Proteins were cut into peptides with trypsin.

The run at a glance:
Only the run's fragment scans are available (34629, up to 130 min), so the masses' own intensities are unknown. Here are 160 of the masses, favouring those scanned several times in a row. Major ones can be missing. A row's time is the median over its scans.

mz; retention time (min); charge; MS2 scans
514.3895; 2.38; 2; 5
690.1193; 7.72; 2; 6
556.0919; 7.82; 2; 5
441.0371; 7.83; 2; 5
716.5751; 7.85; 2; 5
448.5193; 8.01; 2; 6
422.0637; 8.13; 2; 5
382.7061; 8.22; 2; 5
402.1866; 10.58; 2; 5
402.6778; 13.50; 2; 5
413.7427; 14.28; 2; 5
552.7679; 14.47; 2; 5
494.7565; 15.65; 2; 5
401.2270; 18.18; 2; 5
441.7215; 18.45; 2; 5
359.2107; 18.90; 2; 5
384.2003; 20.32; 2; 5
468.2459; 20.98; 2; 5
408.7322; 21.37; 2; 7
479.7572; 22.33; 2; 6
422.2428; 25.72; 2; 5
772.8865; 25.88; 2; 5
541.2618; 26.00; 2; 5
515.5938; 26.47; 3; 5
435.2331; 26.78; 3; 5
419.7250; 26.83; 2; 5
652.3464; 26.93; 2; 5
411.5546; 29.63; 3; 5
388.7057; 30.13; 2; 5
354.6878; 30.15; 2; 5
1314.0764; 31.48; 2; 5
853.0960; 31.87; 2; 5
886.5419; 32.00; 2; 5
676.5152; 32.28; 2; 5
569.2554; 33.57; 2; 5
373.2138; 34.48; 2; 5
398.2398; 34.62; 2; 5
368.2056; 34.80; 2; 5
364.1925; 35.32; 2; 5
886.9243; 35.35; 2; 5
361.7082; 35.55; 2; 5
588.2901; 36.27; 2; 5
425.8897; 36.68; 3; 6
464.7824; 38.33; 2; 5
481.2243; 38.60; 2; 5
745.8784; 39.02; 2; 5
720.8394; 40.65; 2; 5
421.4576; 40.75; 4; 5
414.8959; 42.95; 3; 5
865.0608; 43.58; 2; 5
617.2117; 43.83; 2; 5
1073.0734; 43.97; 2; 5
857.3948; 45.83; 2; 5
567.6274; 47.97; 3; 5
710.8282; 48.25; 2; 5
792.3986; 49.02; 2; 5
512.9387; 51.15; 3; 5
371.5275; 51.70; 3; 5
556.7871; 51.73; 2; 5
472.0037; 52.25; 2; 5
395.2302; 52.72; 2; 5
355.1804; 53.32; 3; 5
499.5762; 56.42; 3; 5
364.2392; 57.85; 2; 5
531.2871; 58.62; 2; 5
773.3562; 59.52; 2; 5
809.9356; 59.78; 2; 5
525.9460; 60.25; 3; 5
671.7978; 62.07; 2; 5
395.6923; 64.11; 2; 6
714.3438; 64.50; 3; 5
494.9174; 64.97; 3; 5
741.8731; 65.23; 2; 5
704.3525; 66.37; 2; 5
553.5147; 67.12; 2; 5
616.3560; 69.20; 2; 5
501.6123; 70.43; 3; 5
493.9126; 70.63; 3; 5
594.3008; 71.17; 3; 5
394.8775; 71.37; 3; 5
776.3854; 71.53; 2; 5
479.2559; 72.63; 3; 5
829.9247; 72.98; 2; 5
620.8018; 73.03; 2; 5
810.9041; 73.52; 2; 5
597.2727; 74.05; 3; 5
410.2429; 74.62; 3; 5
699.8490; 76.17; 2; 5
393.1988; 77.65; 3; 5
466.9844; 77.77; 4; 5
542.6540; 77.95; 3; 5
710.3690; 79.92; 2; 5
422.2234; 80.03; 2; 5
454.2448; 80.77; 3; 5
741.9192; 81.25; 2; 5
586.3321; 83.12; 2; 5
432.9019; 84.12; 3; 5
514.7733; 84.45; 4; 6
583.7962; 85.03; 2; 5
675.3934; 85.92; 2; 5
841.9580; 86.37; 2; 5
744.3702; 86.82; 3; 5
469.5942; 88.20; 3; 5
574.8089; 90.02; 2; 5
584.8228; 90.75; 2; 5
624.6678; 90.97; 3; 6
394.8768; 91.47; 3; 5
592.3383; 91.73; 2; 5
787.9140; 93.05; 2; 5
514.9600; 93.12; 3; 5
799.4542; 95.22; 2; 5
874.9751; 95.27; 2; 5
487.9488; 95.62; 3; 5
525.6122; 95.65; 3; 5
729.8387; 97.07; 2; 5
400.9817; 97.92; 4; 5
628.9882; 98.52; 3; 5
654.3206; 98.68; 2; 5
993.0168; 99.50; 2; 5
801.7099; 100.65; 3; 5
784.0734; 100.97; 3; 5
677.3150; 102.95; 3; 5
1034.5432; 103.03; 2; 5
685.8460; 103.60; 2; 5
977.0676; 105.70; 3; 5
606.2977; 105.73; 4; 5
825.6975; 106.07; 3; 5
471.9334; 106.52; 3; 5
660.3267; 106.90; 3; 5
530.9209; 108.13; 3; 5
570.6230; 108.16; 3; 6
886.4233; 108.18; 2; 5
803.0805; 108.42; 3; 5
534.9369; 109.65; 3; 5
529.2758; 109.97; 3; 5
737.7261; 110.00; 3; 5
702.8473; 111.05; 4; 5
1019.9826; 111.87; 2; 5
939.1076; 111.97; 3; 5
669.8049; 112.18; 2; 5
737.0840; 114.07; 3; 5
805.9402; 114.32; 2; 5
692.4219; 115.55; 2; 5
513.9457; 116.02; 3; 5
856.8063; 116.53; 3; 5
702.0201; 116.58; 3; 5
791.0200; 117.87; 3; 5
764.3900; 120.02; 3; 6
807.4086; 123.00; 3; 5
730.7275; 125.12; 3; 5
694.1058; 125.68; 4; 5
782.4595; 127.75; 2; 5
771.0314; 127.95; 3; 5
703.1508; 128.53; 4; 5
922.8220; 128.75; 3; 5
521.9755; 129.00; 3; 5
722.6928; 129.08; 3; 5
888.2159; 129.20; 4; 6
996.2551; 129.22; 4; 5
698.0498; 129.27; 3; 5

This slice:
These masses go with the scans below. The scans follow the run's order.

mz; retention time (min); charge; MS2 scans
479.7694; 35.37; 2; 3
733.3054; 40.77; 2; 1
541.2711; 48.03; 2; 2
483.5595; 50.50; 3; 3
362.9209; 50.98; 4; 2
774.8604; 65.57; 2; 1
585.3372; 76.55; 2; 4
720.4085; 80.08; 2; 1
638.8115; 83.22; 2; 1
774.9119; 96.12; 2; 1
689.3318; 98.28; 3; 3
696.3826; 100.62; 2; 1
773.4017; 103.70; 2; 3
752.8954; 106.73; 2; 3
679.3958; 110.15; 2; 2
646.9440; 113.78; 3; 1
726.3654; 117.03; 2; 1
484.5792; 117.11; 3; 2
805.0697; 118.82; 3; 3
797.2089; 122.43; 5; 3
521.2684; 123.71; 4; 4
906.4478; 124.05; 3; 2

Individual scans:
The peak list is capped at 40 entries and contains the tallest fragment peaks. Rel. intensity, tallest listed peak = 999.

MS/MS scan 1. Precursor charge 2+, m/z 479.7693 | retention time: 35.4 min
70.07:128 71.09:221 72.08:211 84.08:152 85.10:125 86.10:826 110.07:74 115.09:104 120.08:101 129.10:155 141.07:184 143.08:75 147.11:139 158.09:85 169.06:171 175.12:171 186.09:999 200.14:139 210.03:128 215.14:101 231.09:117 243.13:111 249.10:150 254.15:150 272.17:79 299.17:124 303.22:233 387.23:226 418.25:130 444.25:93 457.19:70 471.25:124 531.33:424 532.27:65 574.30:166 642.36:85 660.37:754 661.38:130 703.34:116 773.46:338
Fragment ions:
147.11	y1
303.22	y2
418.25	y3
531.33	y4
660.37	y5
773.46	y6
387.23	y6²⁺
444.25	y7²⁺
186.09	b2
299.17	b3
129.10	y1-H2O
642.36	y5-H2O
169.06	b2-NH3
158.09	a2
471.25	precursor-NH3²⁺
215.14	internal-IE-CO
243.13	internal-IE
84.08	imm(K-NH3)
86.10	imm(L/I)
Best match: ANIEIDRK (confidence 99%)

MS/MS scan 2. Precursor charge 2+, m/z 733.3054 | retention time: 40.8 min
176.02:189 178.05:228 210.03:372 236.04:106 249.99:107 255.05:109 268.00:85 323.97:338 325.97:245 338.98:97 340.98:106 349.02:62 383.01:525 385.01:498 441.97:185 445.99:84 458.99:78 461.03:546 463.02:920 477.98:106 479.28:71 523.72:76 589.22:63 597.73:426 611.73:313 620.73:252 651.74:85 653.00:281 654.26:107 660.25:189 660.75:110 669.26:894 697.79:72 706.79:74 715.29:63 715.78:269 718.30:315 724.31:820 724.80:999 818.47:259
Fragment ions: no ion series assigned
Best match: none found

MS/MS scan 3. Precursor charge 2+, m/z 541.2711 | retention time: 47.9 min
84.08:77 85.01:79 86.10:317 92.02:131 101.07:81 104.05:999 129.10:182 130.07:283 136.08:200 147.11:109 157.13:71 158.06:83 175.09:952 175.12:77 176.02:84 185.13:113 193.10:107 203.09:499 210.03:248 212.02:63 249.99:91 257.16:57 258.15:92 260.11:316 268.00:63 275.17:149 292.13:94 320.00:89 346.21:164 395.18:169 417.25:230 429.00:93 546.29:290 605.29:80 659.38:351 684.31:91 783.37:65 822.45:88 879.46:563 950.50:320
Fragment ions:
147.11	y1
275.17	y2
346.21	y3
417.25	y4
546.29	y5
659.38	y6
822.45	y7
879.46	y8
950.50	y9
203.09	b2
260.11	b3
129.10	y1-H2O
257.16	y2-H2O
258.15	y2-NH3
175.09	a2
292.13	internal-AGY
84.08	imm(K-NH3)
86.10	imm(L/I)
101.07	imm(Q)
104.05	imm(M)
136.08	imm(Y)
Best match: MAGYIEAAQK (confidence 99%)

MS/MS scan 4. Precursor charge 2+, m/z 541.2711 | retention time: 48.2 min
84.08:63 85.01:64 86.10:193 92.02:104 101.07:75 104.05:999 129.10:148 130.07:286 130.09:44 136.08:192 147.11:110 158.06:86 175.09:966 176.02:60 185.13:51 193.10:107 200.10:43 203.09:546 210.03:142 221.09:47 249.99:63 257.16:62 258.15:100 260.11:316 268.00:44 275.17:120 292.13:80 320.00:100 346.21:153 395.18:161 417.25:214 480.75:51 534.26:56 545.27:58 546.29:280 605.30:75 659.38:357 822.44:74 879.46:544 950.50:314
The same precursor as scan 3 and at about the same time. Recurring here: that scan's y2, y3, y4, y5, y6, y7, y8 and y9.
Fragment ions:
147.11	y1
275.17	y2
346.21	y3
417.25	y4
546.29	y5
659.38	y6
822.44	y7
879.46	y8
950.50	y9
203.09	b2
260.11	b3
129.10	y1-H2O
130.09	y1-NH3
257.16	y2-H2O
258.15	y2-NH3
175.09	a2
193.10	internal-GY-CO
200.10	internal-AQ
221.09	internal-GY
292.13	internal-AGY
84.08	imm(K-NH3)
86.10	imm(L/I)
101.07	imm(Q)
104.05	imm(M)
136.08	imm(Y)
Best match: MAGYIEAAQK (confidence 99%)

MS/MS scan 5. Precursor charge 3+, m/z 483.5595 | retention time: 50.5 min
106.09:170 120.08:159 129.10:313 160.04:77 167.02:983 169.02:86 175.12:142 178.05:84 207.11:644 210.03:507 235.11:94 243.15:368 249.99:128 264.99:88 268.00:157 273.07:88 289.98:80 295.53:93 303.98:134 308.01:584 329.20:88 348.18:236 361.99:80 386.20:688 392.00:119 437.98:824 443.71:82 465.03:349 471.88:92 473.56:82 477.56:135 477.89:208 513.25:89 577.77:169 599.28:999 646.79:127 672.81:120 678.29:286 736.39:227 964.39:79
Fragment ions:
175.12	y1
329.20	y3
243.15	y4²⁺
386.20	y8²⁺
443.71	y9²⁺
235.11	b2
678.29	b6
964.39	b10
513.25	y10-NH3²⁺
599.28	y12-NH3²⁺
672.81	y13-NH3²⁺
207.11	a2
477.56	precursor-H2O³⁺
477.89	precursor-NH3³⁺
120.08	imm(F)
Best match: SFGDRDGGGDRGPR (confidence 90%)

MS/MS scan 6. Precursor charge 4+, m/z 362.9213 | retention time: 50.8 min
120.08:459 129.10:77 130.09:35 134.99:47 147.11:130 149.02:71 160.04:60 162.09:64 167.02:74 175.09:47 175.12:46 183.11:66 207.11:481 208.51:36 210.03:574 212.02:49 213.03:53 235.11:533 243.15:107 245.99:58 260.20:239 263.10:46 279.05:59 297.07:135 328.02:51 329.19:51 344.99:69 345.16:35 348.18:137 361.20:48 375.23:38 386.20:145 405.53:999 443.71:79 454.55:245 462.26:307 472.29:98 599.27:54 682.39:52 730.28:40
The same neutral mass as scan 5, at another charge and at about the same time. Recurring here: that scan's b2, y1, y3, y4²⁺, y8²⁺ and y9²⁺.
Fragment ions:
175.12	y1
329.19	y3
243.15	y4²⁺
386.20	y8²⁺
443.71	y9²⁺
348.18	y10³⁺
405.53	y12³⁺
454.55	y13³⁺
235.11	b2
599.27	y12-NH3²⁺
207.11	a2
120.08	imm(F)
Best match: SFGDRDGGGDRGPR (confidence 99%)

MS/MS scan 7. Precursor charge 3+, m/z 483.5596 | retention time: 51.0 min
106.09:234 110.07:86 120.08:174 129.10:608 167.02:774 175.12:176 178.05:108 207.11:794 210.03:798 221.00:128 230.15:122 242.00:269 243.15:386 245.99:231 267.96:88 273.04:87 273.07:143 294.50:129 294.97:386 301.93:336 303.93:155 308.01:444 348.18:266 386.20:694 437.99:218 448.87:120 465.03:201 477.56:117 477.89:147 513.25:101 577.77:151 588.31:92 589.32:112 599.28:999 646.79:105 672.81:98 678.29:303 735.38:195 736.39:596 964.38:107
The same precursor as scan 5 and at about the same time. Recurring here: scan 5's b6, b10, y1, y4²⁺ and y8²⁺.
Fragment ions:
175.12	y1
243.15	y4²⁺
386.20	y8²⁺
678.29	b6
964.38	b10
513.25	y10-NH3²⁺
599.28	y12-NH3²⁺
672.81	y13-NH3²⁺
207.11	a2
477.56	precursor-H2O³⁺
477.89	precursor-NH3³⁺
120.08	imm(F)
Best match: SFGDRDGGGDRGPR (confidence 60%)

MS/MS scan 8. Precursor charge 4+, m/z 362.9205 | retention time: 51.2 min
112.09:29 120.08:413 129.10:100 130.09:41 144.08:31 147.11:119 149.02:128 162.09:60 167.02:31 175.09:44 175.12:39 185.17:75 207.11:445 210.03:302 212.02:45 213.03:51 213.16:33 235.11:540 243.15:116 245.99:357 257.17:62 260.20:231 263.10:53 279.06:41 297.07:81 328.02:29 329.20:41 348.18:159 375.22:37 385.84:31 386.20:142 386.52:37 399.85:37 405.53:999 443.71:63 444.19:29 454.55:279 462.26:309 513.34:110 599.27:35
Same precursor as scan 6 and at about the same time. Shared peaks include scan 6's y1, y3, y4²⁺, y8²⁺, y9²⁺, y10³⁺, y12³⁺ and y13³⁺.
Fragment ions:
175.12	y1
329.20	y3
243.15	y4²⁺
386.20	y8²⁺
443.71	y9²⁺
348.18	y10³⁺
386.52	y11³⁺
405.53	y12³⁺
454.55	y13³⁺
235.11	b2
599.27	y12-NH3²⁺
207.11	a2
112.09	imm(R-NH3)
120.08	imm(F)
Best match: SFGDRDGGGDRGPR (confidence 99%)

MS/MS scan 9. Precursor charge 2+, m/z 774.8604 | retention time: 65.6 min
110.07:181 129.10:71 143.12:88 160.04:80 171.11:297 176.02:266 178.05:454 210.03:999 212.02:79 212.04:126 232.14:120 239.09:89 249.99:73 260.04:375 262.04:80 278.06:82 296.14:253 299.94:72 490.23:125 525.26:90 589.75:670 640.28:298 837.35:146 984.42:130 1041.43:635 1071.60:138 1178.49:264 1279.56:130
Fragment ions:
232.14	y2
490.23	y4
837.35	y7
984.42	y8
1041.43	y9
1178.49	y10
589.75	y10²⁺
640.28	y11²⁺
171.11	b2
143.12	a2
296.14	internal-THG
110.07	imm(H)
Best match: AVVTHGFTMDEEGR (confidence 99%)

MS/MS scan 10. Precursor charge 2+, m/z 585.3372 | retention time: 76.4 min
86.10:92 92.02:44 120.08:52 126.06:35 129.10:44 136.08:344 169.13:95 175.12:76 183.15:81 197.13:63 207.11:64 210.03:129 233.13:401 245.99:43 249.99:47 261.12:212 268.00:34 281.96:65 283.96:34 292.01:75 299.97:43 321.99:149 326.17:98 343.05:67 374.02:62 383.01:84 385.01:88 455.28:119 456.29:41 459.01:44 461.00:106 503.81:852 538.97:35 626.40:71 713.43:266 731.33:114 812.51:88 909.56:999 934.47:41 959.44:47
Fragment ions:
175.12	y1
456.29	y4
626.40	y6
713.43	y7
812.51	y8
909.56	y9
455.28	y9²⁺
503.81	y10²⁺
261.12	b2
233.13	a2
169.13	internal-PV-CO
197.13	internal-PV
86.10	imm(L/I)
136.08	imm(Y)
Best match: YPPVSGIAPLR (confidence 99%)

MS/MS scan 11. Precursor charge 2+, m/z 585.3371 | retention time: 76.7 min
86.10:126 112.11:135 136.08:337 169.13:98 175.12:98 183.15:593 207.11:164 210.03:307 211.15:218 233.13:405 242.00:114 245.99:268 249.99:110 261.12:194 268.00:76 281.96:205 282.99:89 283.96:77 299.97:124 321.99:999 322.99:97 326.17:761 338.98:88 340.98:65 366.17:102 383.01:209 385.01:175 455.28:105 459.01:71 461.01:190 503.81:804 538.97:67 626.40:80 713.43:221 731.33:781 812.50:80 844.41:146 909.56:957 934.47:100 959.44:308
The same precursor as scan 10 and at about the same time. Shared peaks include that scan's b2, y1, y6, y7, y8, y9, y9²⁺ and y10²⁺.
Fragment ions:
175.12	y1
626.40	y6
713.43	y7
812.50	y8
909.56	y9
455.28	y9²⁺
503.81	y10²⁺
261.12	b2
233.13	a2
86.10	imm(L/I)
136.08	imm(Y)
Best match: YPPVSGIAPLR (confidence 99%)

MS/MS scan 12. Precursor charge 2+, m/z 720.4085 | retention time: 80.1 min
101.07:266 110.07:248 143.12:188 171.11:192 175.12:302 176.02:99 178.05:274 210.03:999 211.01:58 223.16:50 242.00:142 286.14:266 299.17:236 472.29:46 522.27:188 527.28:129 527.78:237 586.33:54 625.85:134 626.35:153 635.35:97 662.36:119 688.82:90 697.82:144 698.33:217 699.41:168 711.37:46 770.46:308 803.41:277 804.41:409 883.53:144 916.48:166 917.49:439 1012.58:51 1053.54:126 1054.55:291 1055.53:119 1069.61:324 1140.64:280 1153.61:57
Fragment ions:
175.12	y1
472.29	y4
586.33	y5
699.41	y6
770.46	y7
1012.58	y9
1069.61	y10
1140.64	y11
171.11	b2
299.17	b3
1054.55	b11
625.85	y12-H2O²⁺
626.35	y12-NH3²⁺
143.12	a2
101.07	imm(Q)
Best match: AVQAGELALNSPIR with an M+1 precursor (confidence 99%)

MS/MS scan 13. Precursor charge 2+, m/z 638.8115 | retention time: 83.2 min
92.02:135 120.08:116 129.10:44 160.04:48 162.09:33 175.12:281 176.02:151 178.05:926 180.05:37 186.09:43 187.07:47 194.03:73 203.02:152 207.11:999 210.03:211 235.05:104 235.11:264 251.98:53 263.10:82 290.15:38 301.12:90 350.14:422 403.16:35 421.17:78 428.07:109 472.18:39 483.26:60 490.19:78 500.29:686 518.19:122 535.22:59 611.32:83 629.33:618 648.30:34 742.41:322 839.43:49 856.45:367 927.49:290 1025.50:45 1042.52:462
Fragment ions:
175.12	y1
290.15	y2
500.29	y4
629.33	y5
742.41	y6
856.45	y7
927.49	y8
1042.52	y9
235.11	b2
350.14	b3
421.17	b4
535.22	b5
648.30	b6
483.26	y4-NH3
611.32	y5-H2O
839.43	y7-NH3
1025.50	y9-NH3
403.16	b4-H2O
518.19	b5-NH3
207.11	a2
186.09	internal-AN
187.07	internal-DA
263.10	internal-FD
301.12	internal-DAN
120.08	imm(F)
Best match: SFDANIEPLDR (confidence 99%)

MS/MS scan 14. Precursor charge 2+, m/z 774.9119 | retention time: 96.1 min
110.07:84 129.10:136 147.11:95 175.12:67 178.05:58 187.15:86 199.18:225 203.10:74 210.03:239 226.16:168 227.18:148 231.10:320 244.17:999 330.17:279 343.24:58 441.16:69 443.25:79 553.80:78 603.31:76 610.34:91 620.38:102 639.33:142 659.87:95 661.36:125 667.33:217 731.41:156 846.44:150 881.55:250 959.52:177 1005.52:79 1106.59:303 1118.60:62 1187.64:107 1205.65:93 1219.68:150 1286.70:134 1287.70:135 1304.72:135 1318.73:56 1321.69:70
Fragment ions:
175.12	y1
603.31	y5
731.41	y6
846.44	y7
959.52	y8
1106.59	y9
553.80	y9²⁺
1219.68	y10
610.34	y10²⁺
1318.73	y11
659.87	y11²⁺
231.10	b2
330.17	b3
443.25	b4
203.10	a2
Best match: TEVLFLDKGLEER (confidence 90%)
Further peaks fit a co-eluting peptide: LIMDGHPIQLSVPK, 2+, precursor 774.43. Ions: y1 147.11, b2 227.18, y2 244.17, y3 343.24, b6 667.33, y8 881.55, b9 1005.52, b10 1118.60, b12 1304.72

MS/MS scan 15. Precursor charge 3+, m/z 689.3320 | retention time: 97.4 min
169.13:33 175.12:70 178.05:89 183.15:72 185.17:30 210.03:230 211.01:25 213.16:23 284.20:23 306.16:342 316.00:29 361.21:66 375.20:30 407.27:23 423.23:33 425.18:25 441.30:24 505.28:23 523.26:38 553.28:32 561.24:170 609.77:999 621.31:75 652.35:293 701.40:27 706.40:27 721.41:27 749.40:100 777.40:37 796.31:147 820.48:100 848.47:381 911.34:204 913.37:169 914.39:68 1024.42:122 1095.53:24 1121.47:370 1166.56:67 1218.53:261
Fragment ions:
175.12	y1
306.16	y2
796.31	y6
911.34	y7
1024.42	y8
1121.47	y9
561.24	y9²⁺
1218.53	y10
609.77	y10²⁺
505.28	b5
652.35	b6
749.40	b7
375.20	b7²⁺
848.47	b8
721.41	a7
820.48	a8
407.27	internal-VPPI
423.23	internal-PPID
425.18	internal-GGYF
Best match: VKGGYFPVPPIDSC[Carbamidomethyl]QDMR (confidence 99%)

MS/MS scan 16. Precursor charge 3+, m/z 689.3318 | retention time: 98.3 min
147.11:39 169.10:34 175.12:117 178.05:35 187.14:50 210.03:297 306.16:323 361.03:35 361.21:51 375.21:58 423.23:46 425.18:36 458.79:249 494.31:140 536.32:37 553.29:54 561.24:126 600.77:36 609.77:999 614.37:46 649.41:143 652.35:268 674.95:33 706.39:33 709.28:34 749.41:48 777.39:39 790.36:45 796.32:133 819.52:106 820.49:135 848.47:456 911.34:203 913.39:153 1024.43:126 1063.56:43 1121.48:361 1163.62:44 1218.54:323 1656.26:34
Same precursor as scan 15. Recurring here: scan 15's y2, y6, y7, y8, y9, y9²⁺, y10 and y10²⁺.
Fragment ions:
175.12	y1
306.16	y2
709.28	y5
796.32	y6
911.34	y7
1024.43	y8
1121.48	y9
561.24	y9²⁺
1218.54	y10
609.77	y10²⁺
652.35	b6
749.41	b7
375.21	b7²⁺
848.47	b8
600.77	y10-H2O²⁺
423.23	internal-PPID
Best match: VKGGYFPVPPIDSC[Carbamidomethyl]QDMR (confidence 99%)

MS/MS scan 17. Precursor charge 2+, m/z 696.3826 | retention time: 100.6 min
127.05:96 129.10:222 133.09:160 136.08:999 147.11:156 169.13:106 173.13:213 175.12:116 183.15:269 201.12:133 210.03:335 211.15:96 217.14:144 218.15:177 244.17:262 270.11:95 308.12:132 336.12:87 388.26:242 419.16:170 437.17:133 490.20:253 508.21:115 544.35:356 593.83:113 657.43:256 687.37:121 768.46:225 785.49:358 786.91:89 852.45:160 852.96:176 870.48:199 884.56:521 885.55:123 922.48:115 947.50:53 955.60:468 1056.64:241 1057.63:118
Fragment ions:
147.11	y1
218.15	y2
388.26	y4
544.35	y6
657.43	y7
785.49	y8
884.56	y9
955.60	y10
1056.64	y11
336.12	b3
437.17	b4
508.21	b5
129.10	y1-H2O
201.12	y2-NH3
768.46	y8-NH3
419.16	b4-H2O
490.20	b5-H2O
308.12	a3
687.37	precursor-H2O²⁺
136.08	imm(Y)
Best match: N[Deamidated]GYTAVQLGVGLAK (confidence 98%)

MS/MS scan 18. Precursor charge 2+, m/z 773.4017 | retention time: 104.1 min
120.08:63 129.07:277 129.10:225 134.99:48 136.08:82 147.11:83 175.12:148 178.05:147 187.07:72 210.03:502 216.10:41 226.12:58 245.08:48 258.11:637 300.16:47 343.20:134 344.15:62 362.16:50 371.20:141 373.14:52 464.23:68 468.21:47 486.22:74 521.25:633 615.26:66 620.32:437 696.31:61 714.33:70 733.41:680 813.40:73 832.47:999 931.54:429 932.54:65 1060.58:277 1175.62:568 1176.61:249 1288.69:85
Fragment ions:
175.12	y1
464.23	y4
521.25	y5
620.32	y6
733.41	y7
832.47	y8
931.54	y9
1060.58	y10
1175.62	y11
1288.69	y12
129.07	b2
258.11	b3
371.20	b4
486.22	b5
615.26	b6
714.33	b7
813.40	b8
468.21	b5-H2O
696.31	b7-H2O
343.20	a4
187.07	internal-GE
245.08	internal-DE
300.16	internal-GEI
344.15	internal-DEV
Best match: AGEIDEVVLVGGMTR (confidence 99%)

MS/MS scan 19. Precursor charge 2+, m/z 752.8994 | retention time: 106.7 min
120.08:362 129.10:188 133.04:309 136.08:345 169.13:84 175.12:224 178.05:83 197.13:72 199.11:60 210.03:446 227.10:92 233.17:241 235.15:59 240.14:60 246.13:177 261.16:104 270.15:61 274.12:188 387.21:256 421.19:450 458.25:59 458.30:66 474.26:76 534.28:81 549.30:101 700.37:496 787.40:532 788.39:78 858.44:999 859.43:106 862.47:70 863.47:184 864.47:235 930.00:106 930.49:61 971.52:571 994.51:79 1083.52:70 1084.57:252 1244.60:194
Fragment ions:
175.12	y1
474.26	y4
700.37	y6
787.40	y7
858.44	y8
971.52	y9
261.16	b2
421.19	b3
534.28	b4
233.17	a2
199.11	internal-PE-CO
227.10	internal-PE
246.13	internal-LC[Carbamidomethyl]-CO
274.12	internal-LC[Carbamidomethyl]
387.21	internal-LC[Carbamidomethyl]L
458.25	internal-C[Carbamidomethyl]LLA
120.08	imm(F)
133.04	imm(C(cam))
Best match: FLC[Carbamidomethyl]LLASPEGIER (confidence 90%)

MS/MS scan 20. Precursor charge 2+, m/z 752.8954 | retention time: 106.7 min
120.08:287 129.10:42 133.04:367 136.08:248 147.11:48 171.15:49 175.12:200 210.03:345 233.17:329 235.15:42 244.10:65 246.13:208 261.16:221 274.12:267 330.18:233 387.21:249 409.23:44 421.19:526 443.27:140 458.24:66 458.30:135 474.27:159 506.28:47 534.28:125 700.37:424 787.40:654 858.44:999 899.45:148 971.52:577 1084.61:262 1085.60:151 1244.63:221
The same precursor as scan 19 and at about the same time. The peaks in common include that scan's b3, b4, y1, y4, y6, y7, y8 and y9.
Fragment ions:
175.12	y1
474.27	y4
700.37	y6
787.40	y7
858.44	y8
971.52	y9
1084.61	y10
1244.63	y11
261.16	b2
421.19	b3
534.28	b4
233.17	a2
506.28	a4
246.13	internal-LC[Carbamidomethyl]-CO
274.12	internal-LC[Carbamidomethyl]
387.21	internal-LC[Carbamidomethyl]L
120.08	imm(F)
133.04	imm(C(cam))
Best match: FLC[Carbamidomethyl]LLASPEGIER (confidence 99%)

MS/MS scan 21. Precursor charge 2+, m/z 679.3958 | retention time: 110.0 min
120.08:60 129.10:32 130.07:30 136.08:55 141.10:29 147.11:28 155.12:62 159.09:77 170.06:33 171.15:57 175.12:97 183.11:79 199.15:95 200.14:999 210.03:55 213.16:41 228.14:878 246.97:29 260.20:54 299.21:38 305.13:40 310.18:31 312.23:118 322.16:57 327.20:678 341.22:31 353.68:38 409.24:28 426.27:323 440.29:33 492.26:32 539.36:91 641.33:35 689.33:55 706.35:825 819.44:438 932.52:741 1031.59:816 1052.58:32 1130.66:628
Fragment ions:
175.12	y1
706.35	y6
353.68	y6²⁺
819.44	y7
932.52	y8
1031.59	y9
1130.66	y10
228.14	b2
327.20	b3
426.27	b4
539.36	b5
689.33	y6-NH3
310.18	b3-NH3
409.24	b4-NH3
200.14	a2
299.21	a3
171.15	internal-VV-CO
199.15	internal-VV
213.16	internal-IV
312.23	internal-IVV
120.08	imm(F)
Best match: NIVVIIPSFAER (confidence 99%)

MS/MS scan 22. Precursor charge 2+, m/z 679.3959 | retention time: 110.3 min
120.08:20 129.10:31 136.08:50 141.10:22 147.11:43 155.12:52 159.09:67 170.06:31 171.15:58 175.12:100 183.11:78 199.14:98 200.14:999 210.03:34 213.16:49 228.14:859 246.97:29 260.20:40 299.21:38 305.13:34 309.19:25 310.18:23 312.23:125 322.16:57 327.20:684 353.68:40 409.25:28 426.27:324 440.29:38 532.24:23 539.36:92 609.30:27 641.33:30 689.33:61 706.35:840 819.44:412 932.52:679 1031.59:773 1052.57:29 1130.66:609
The same precursor as scan 21 and at about the same time. Recurring here: that scan's b5, y1, y6, y6²⁺, y7, y8, y9 and y10.
Fragment ions:
175.12	y1
609.30	y5
706.35	y6
353.68	y6²⁺
819.44	y7
932.52	y8
1031.59	y9
1130.66	y10
228.14	b2
327.20	b3
426.27	b4
539.36	b5
689.33	y6-NH3
309.19	b3-H2O
310.18	b3-NH3
409.25	b4-NH3
200.14	a2
299.21	a3
171.15	internal-VV-CO
199.14	internal-VV
213.16	internal-IV
312.23	internal-IVV
532.24	internal-PSFAE
120.08	imm(F)
Best match: NIVVIIPSFAER (confidence 99%)

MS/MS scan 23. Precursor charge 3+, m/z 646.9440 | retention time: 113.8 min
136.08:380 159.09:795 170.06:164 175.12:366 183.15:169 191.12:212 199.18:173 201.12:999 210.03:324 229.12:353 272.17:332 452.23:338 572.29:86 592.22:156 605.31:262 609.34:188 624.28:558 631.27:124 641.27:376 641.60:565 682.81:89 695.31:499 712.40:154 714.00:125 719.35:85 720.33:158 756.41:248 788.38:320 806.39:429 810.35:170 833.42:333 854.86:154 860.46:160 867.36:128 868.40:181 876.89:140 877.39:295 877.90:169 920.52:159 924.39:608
Fragment ions:
175.12	y1
609.34	y5
756.41	y6
876.89	y16²⁺
695.31	y12-NH3²⁺
641.27	precursor-NH3³⁺
136.08	imm(Y)
159.09	imm(W)
641.60	precursor-NH3³⁺+i
Best match: WSDGSPVTAEDFAYSLR with a calcium ion in place of two protons (+37.947 Da) (unlocalised) (confidence 40%)

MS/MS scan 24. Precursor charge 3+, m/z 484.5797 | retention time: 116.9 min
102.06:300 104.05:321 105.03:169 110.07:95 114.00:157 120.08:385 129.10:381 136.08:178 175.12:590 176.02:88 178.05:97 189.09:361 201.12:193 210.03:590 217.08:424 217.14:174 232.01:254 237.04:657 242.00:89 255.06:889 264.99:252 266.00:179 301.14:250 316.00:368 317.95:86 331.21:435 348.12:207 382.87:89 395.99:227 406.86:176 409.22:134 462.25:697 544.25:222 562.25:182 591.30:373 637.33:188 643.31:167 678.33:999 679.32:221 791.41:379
Fragment ions:
175.12	y1
331.21	y3
462.25	y4
591.30	y5
678.33	y6
791.41	y7
217.08	b2
348.12	b3
562.25	b5
544.25	b5-H2O
643.31	b6-H2O
189.09	a2
201.12	internal-TV
102.06	imm(E)
104.05	imm(M)
Best match: SEMLTVLSEMGVR (confidence 99%)

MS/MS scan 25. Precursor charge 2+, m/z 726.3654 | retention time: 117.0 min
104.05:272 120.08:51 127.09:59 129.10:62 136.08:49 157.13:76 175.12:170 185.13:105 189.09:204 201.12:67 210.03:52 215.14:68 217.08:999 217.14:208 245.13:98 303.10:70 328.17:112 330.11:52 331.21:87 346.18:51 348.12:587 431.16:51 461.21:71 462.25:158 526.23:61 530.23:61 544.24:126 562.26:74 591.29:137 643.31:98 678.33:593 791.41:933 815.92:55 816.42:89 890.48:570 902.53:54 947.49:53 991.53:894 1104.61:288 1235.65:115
Same neutral mass as scan 24, in a different charge state and at about the same time. Recurring here: scan 24's b3, b5, y1, y3, y4, y5, y6 and y7.
Fragment ions:
175.12	y1
331.21	y3
462.25	y4
591.29	y5
678.33	y6
791.41	y7
890.48	y8
991.53	y9
1104.61	y10
1235.65	y11
217.08	b2
348.12	b3
461.21	b4
562.26	b5
330.11	b3-H2O
544.24	b5-H2O
643.31	b6-H2O
189.09	a2
201.12	internal-TV
215.14	internal-LT
217.14	internal-ML-CO
245.13	internal-ML
328.17	internal-MLT-H2O
346.18	internal-MLT
104.05	imm(M)
Best match: SEMLTVLSEMGVR (confidence 99%)

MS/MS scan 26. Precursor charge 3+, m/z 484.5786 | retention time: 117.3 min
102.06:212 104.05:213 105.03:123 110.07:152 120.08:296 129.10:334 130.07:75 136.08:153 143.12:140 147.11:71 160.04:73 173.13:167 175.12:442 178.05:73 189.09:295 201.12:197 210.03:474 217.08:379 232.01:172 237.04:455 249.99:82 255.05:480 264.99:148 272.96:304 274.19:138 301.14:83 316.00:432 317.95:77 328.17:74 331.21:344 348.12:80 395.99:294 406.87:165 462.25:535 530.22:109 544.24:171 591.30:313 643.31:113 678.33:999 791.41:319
The same neutral mass as scan 25, in a different charge state and at about the same time. The peaks in common include that scan's b2, b3, y1, y3, y4, y5, y6 and y7.
Fragment ions:
175.12	y1
274.19	y2
331.21	y3
462.25	y4
591.30	y5
678.33	y6
791.41	y7
217.08	b2
348.12	b3
544.24	b5-H2O
189.09	a2
173.13	internal-TV-CO
201.12	internal-TV
102.06	imm(E)
104.05	imm(M)
Best match: SEMLTVLSEMGVR (confidence 99%)

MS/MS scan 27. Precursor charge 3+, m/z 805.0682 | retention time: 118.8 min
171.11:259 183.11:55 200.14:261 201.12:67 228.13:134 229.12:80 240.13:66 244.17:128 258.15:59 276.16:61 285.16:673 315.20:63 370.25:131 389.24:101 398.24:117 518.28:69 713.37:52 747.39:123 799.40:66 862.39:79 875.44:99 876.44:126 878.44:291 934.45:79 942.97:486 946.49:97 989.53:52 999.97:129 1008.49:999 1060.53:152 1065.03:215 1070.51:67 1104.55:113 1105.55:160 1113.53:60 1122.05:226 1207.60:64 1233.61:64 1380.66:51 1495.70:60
Fragment ions: no ion series assigned
Best match: no reliable match

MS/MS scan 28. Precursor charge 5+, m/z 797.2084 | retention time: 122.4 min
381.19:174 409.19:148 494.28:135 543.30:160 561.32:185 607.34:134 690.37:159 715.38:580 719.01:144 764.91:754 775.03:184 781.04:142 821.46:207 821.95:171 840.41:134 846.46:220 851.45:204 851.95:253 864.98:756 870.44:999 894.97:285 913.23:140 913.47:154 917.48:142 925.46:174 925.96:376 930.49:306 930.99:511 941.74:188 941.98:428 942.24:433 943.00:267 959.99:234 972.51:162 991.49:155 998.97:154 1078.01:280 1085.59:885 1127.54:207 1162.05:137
Fragment ions: no ion series assigned
Best match: no confident match

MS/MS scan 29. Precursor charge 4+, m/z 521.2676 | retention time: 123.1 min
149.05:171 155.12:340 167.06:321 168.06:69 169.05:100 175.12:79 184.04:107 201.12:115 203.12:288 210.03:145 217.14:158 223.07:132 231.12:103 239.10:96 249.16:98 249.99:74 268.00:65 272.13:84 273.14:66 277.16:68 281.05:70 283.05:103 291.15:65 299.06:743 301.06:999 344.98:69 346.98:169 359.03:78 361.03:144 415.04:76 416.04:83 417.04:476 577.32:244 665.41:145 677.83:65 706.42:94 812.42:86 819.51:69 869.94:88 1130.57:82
Fragment ions:
577.32	y4
1130.57	y9
677.83	y11²⁺
812.42	y14²⁺
869.94	y15²⁺
231.12	b2
277.16	y2-NH3
203.12	a2
Best match: VMIDGVISHTSDLHPWFK (confidence 90%)

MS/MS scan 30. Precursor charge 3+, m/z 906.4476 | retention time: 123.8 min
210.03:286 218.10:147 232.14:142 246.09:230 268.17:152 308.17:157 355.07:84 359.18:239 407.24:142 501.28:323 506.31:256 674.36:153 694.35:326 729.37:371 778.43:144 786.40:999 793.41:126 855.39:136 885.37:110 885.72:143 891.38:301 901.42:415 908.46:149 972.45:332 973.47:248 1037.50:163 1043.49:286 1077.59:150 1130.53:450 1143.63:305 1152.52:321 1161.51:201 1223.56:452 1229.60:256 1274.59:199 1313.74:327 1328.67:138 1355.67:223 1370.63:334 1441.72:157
Fragment ions:
232.14	y2
694.35	y6
793.41	y7
908.46	y8
1037.50	y9
1152.52	y10
1223.56	y11
1370.63	y12
308.17	b3
407.24	b4
506.31	b5
674.36	b13²⁺
Best match: VAHVVPMLSLDNAFADEDVSEFVGR (confidence 90%)

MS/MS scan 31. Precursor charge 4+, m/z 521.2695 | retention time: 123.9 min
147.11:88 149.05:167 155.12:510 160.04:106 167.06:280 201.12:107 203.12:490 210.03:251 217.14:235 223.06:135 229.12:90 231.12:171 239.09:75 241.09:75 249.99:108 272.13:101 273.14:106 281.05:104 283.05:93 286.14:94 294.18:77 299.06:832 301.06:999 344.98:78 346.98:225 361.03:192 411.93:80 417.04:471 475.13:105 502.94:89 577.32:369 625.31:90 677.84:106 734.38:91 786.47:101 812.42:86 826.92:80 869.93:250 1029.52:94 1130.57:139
Same precursor as scan 29. Shared peaks include scan 29's b2, y4, y9, y11²⁺, y14²⁺ and y15²⁺.
Fragment ions:
147.11	y1
294.18	y2
577.32	y4
1029.52	y8
1130.57	y9
677.84	y11²⁺
734.38	y12²⁺
812.42	y14²⁺
869.93	y15²⁺
231.12	b2
625.31	y10-H2O²⁺
203.12	a2
272.13	internal-DGV
286.14	internal-IDG
Best match: VMIDGVISHTSDLHPWFK (confidence 99%)

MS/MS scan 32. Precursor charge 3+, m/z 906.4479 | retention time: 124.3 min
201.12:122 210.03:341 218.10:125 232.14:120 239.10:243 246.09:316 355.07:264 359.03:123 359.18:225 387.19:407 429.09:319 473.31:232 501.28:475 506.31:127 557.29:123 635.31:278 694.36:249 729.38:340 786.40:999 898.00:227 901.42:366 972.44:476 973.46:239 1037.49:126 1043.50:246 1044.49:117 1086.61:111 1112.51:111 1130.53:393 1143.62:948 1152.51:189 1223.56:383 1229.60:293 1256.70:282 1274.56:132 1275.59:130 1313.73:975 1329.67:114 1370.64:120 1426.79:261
Same precursor as scan 30. Shared peaks include scan 30's b5, y2, y6, y9, y10, y11 and y12.
Fragment ions:
232.14	y2
694.36	y6
1037.49	y9
1152.51	y10
1223.56	y11
1370.64	y12
506.31	b5
1329.67	b13-H2O
Best match: VAHVVPMLSLDNAFADEDVSEFVGR (confidence 90%)
Further peaks fit a co-eluting peptide: IGTDLGLGNDWVVNIVK, 2+, precursor 906.99. Ions: b4 387.19, y4 473.31, b6 557.29, y10 1143.62, y11 1256.70, y12 1313.73

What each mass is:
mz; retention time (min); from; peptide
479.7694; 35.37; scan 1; ANIEIDRK
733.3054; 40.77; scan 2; unlabelled
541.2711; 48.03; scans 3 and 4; MAGYIEAAQK
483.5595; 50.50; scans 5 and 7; SFGDRDGGGDRGPR
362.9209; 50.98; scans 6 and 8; SFGDRDGGGDRGPR
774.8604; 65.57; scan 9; AVVTHGFTMDEEGR
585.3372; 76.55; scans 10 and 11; YPPVSGIAPLR
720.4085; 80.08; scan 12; AVQAGELALNSPIR with an M+1 precursor
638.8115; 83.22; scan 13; SFDANIEPLDR
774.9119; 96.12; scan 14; TEVLFLDKGLEER
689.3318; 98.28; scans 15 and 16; VKGGYFPVPPIDSC[Carbamidomethyl]QDMR
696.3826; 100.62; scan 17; N[Deamidated]GYTAVQLGVGLAK
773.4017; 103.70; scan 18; AGEIDEVVLVGGMTR
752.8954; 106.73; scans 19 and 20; FLC[Carbamidomethyl]LLASPEGIER
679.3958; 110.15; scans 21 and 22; NIVVIIPSFAER
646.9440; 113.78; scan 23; WSDGSPVTAEDFAYSLR plus a calcium ion in place of two protons (+37.947 Da), site not determined (only a guess)
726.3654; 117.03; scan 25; SEMLTVLSEMGVR
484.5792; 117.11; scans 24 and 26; SEMLTVLSEMGVR
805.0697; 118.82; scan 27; unlabelled
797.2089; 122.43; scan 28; unlabelled
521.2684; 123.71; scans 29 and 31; VMIDGVISHTSDLHPWFK
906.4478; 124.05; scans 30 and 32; VAHVVPMLSLDNAFADEDVSEFVGR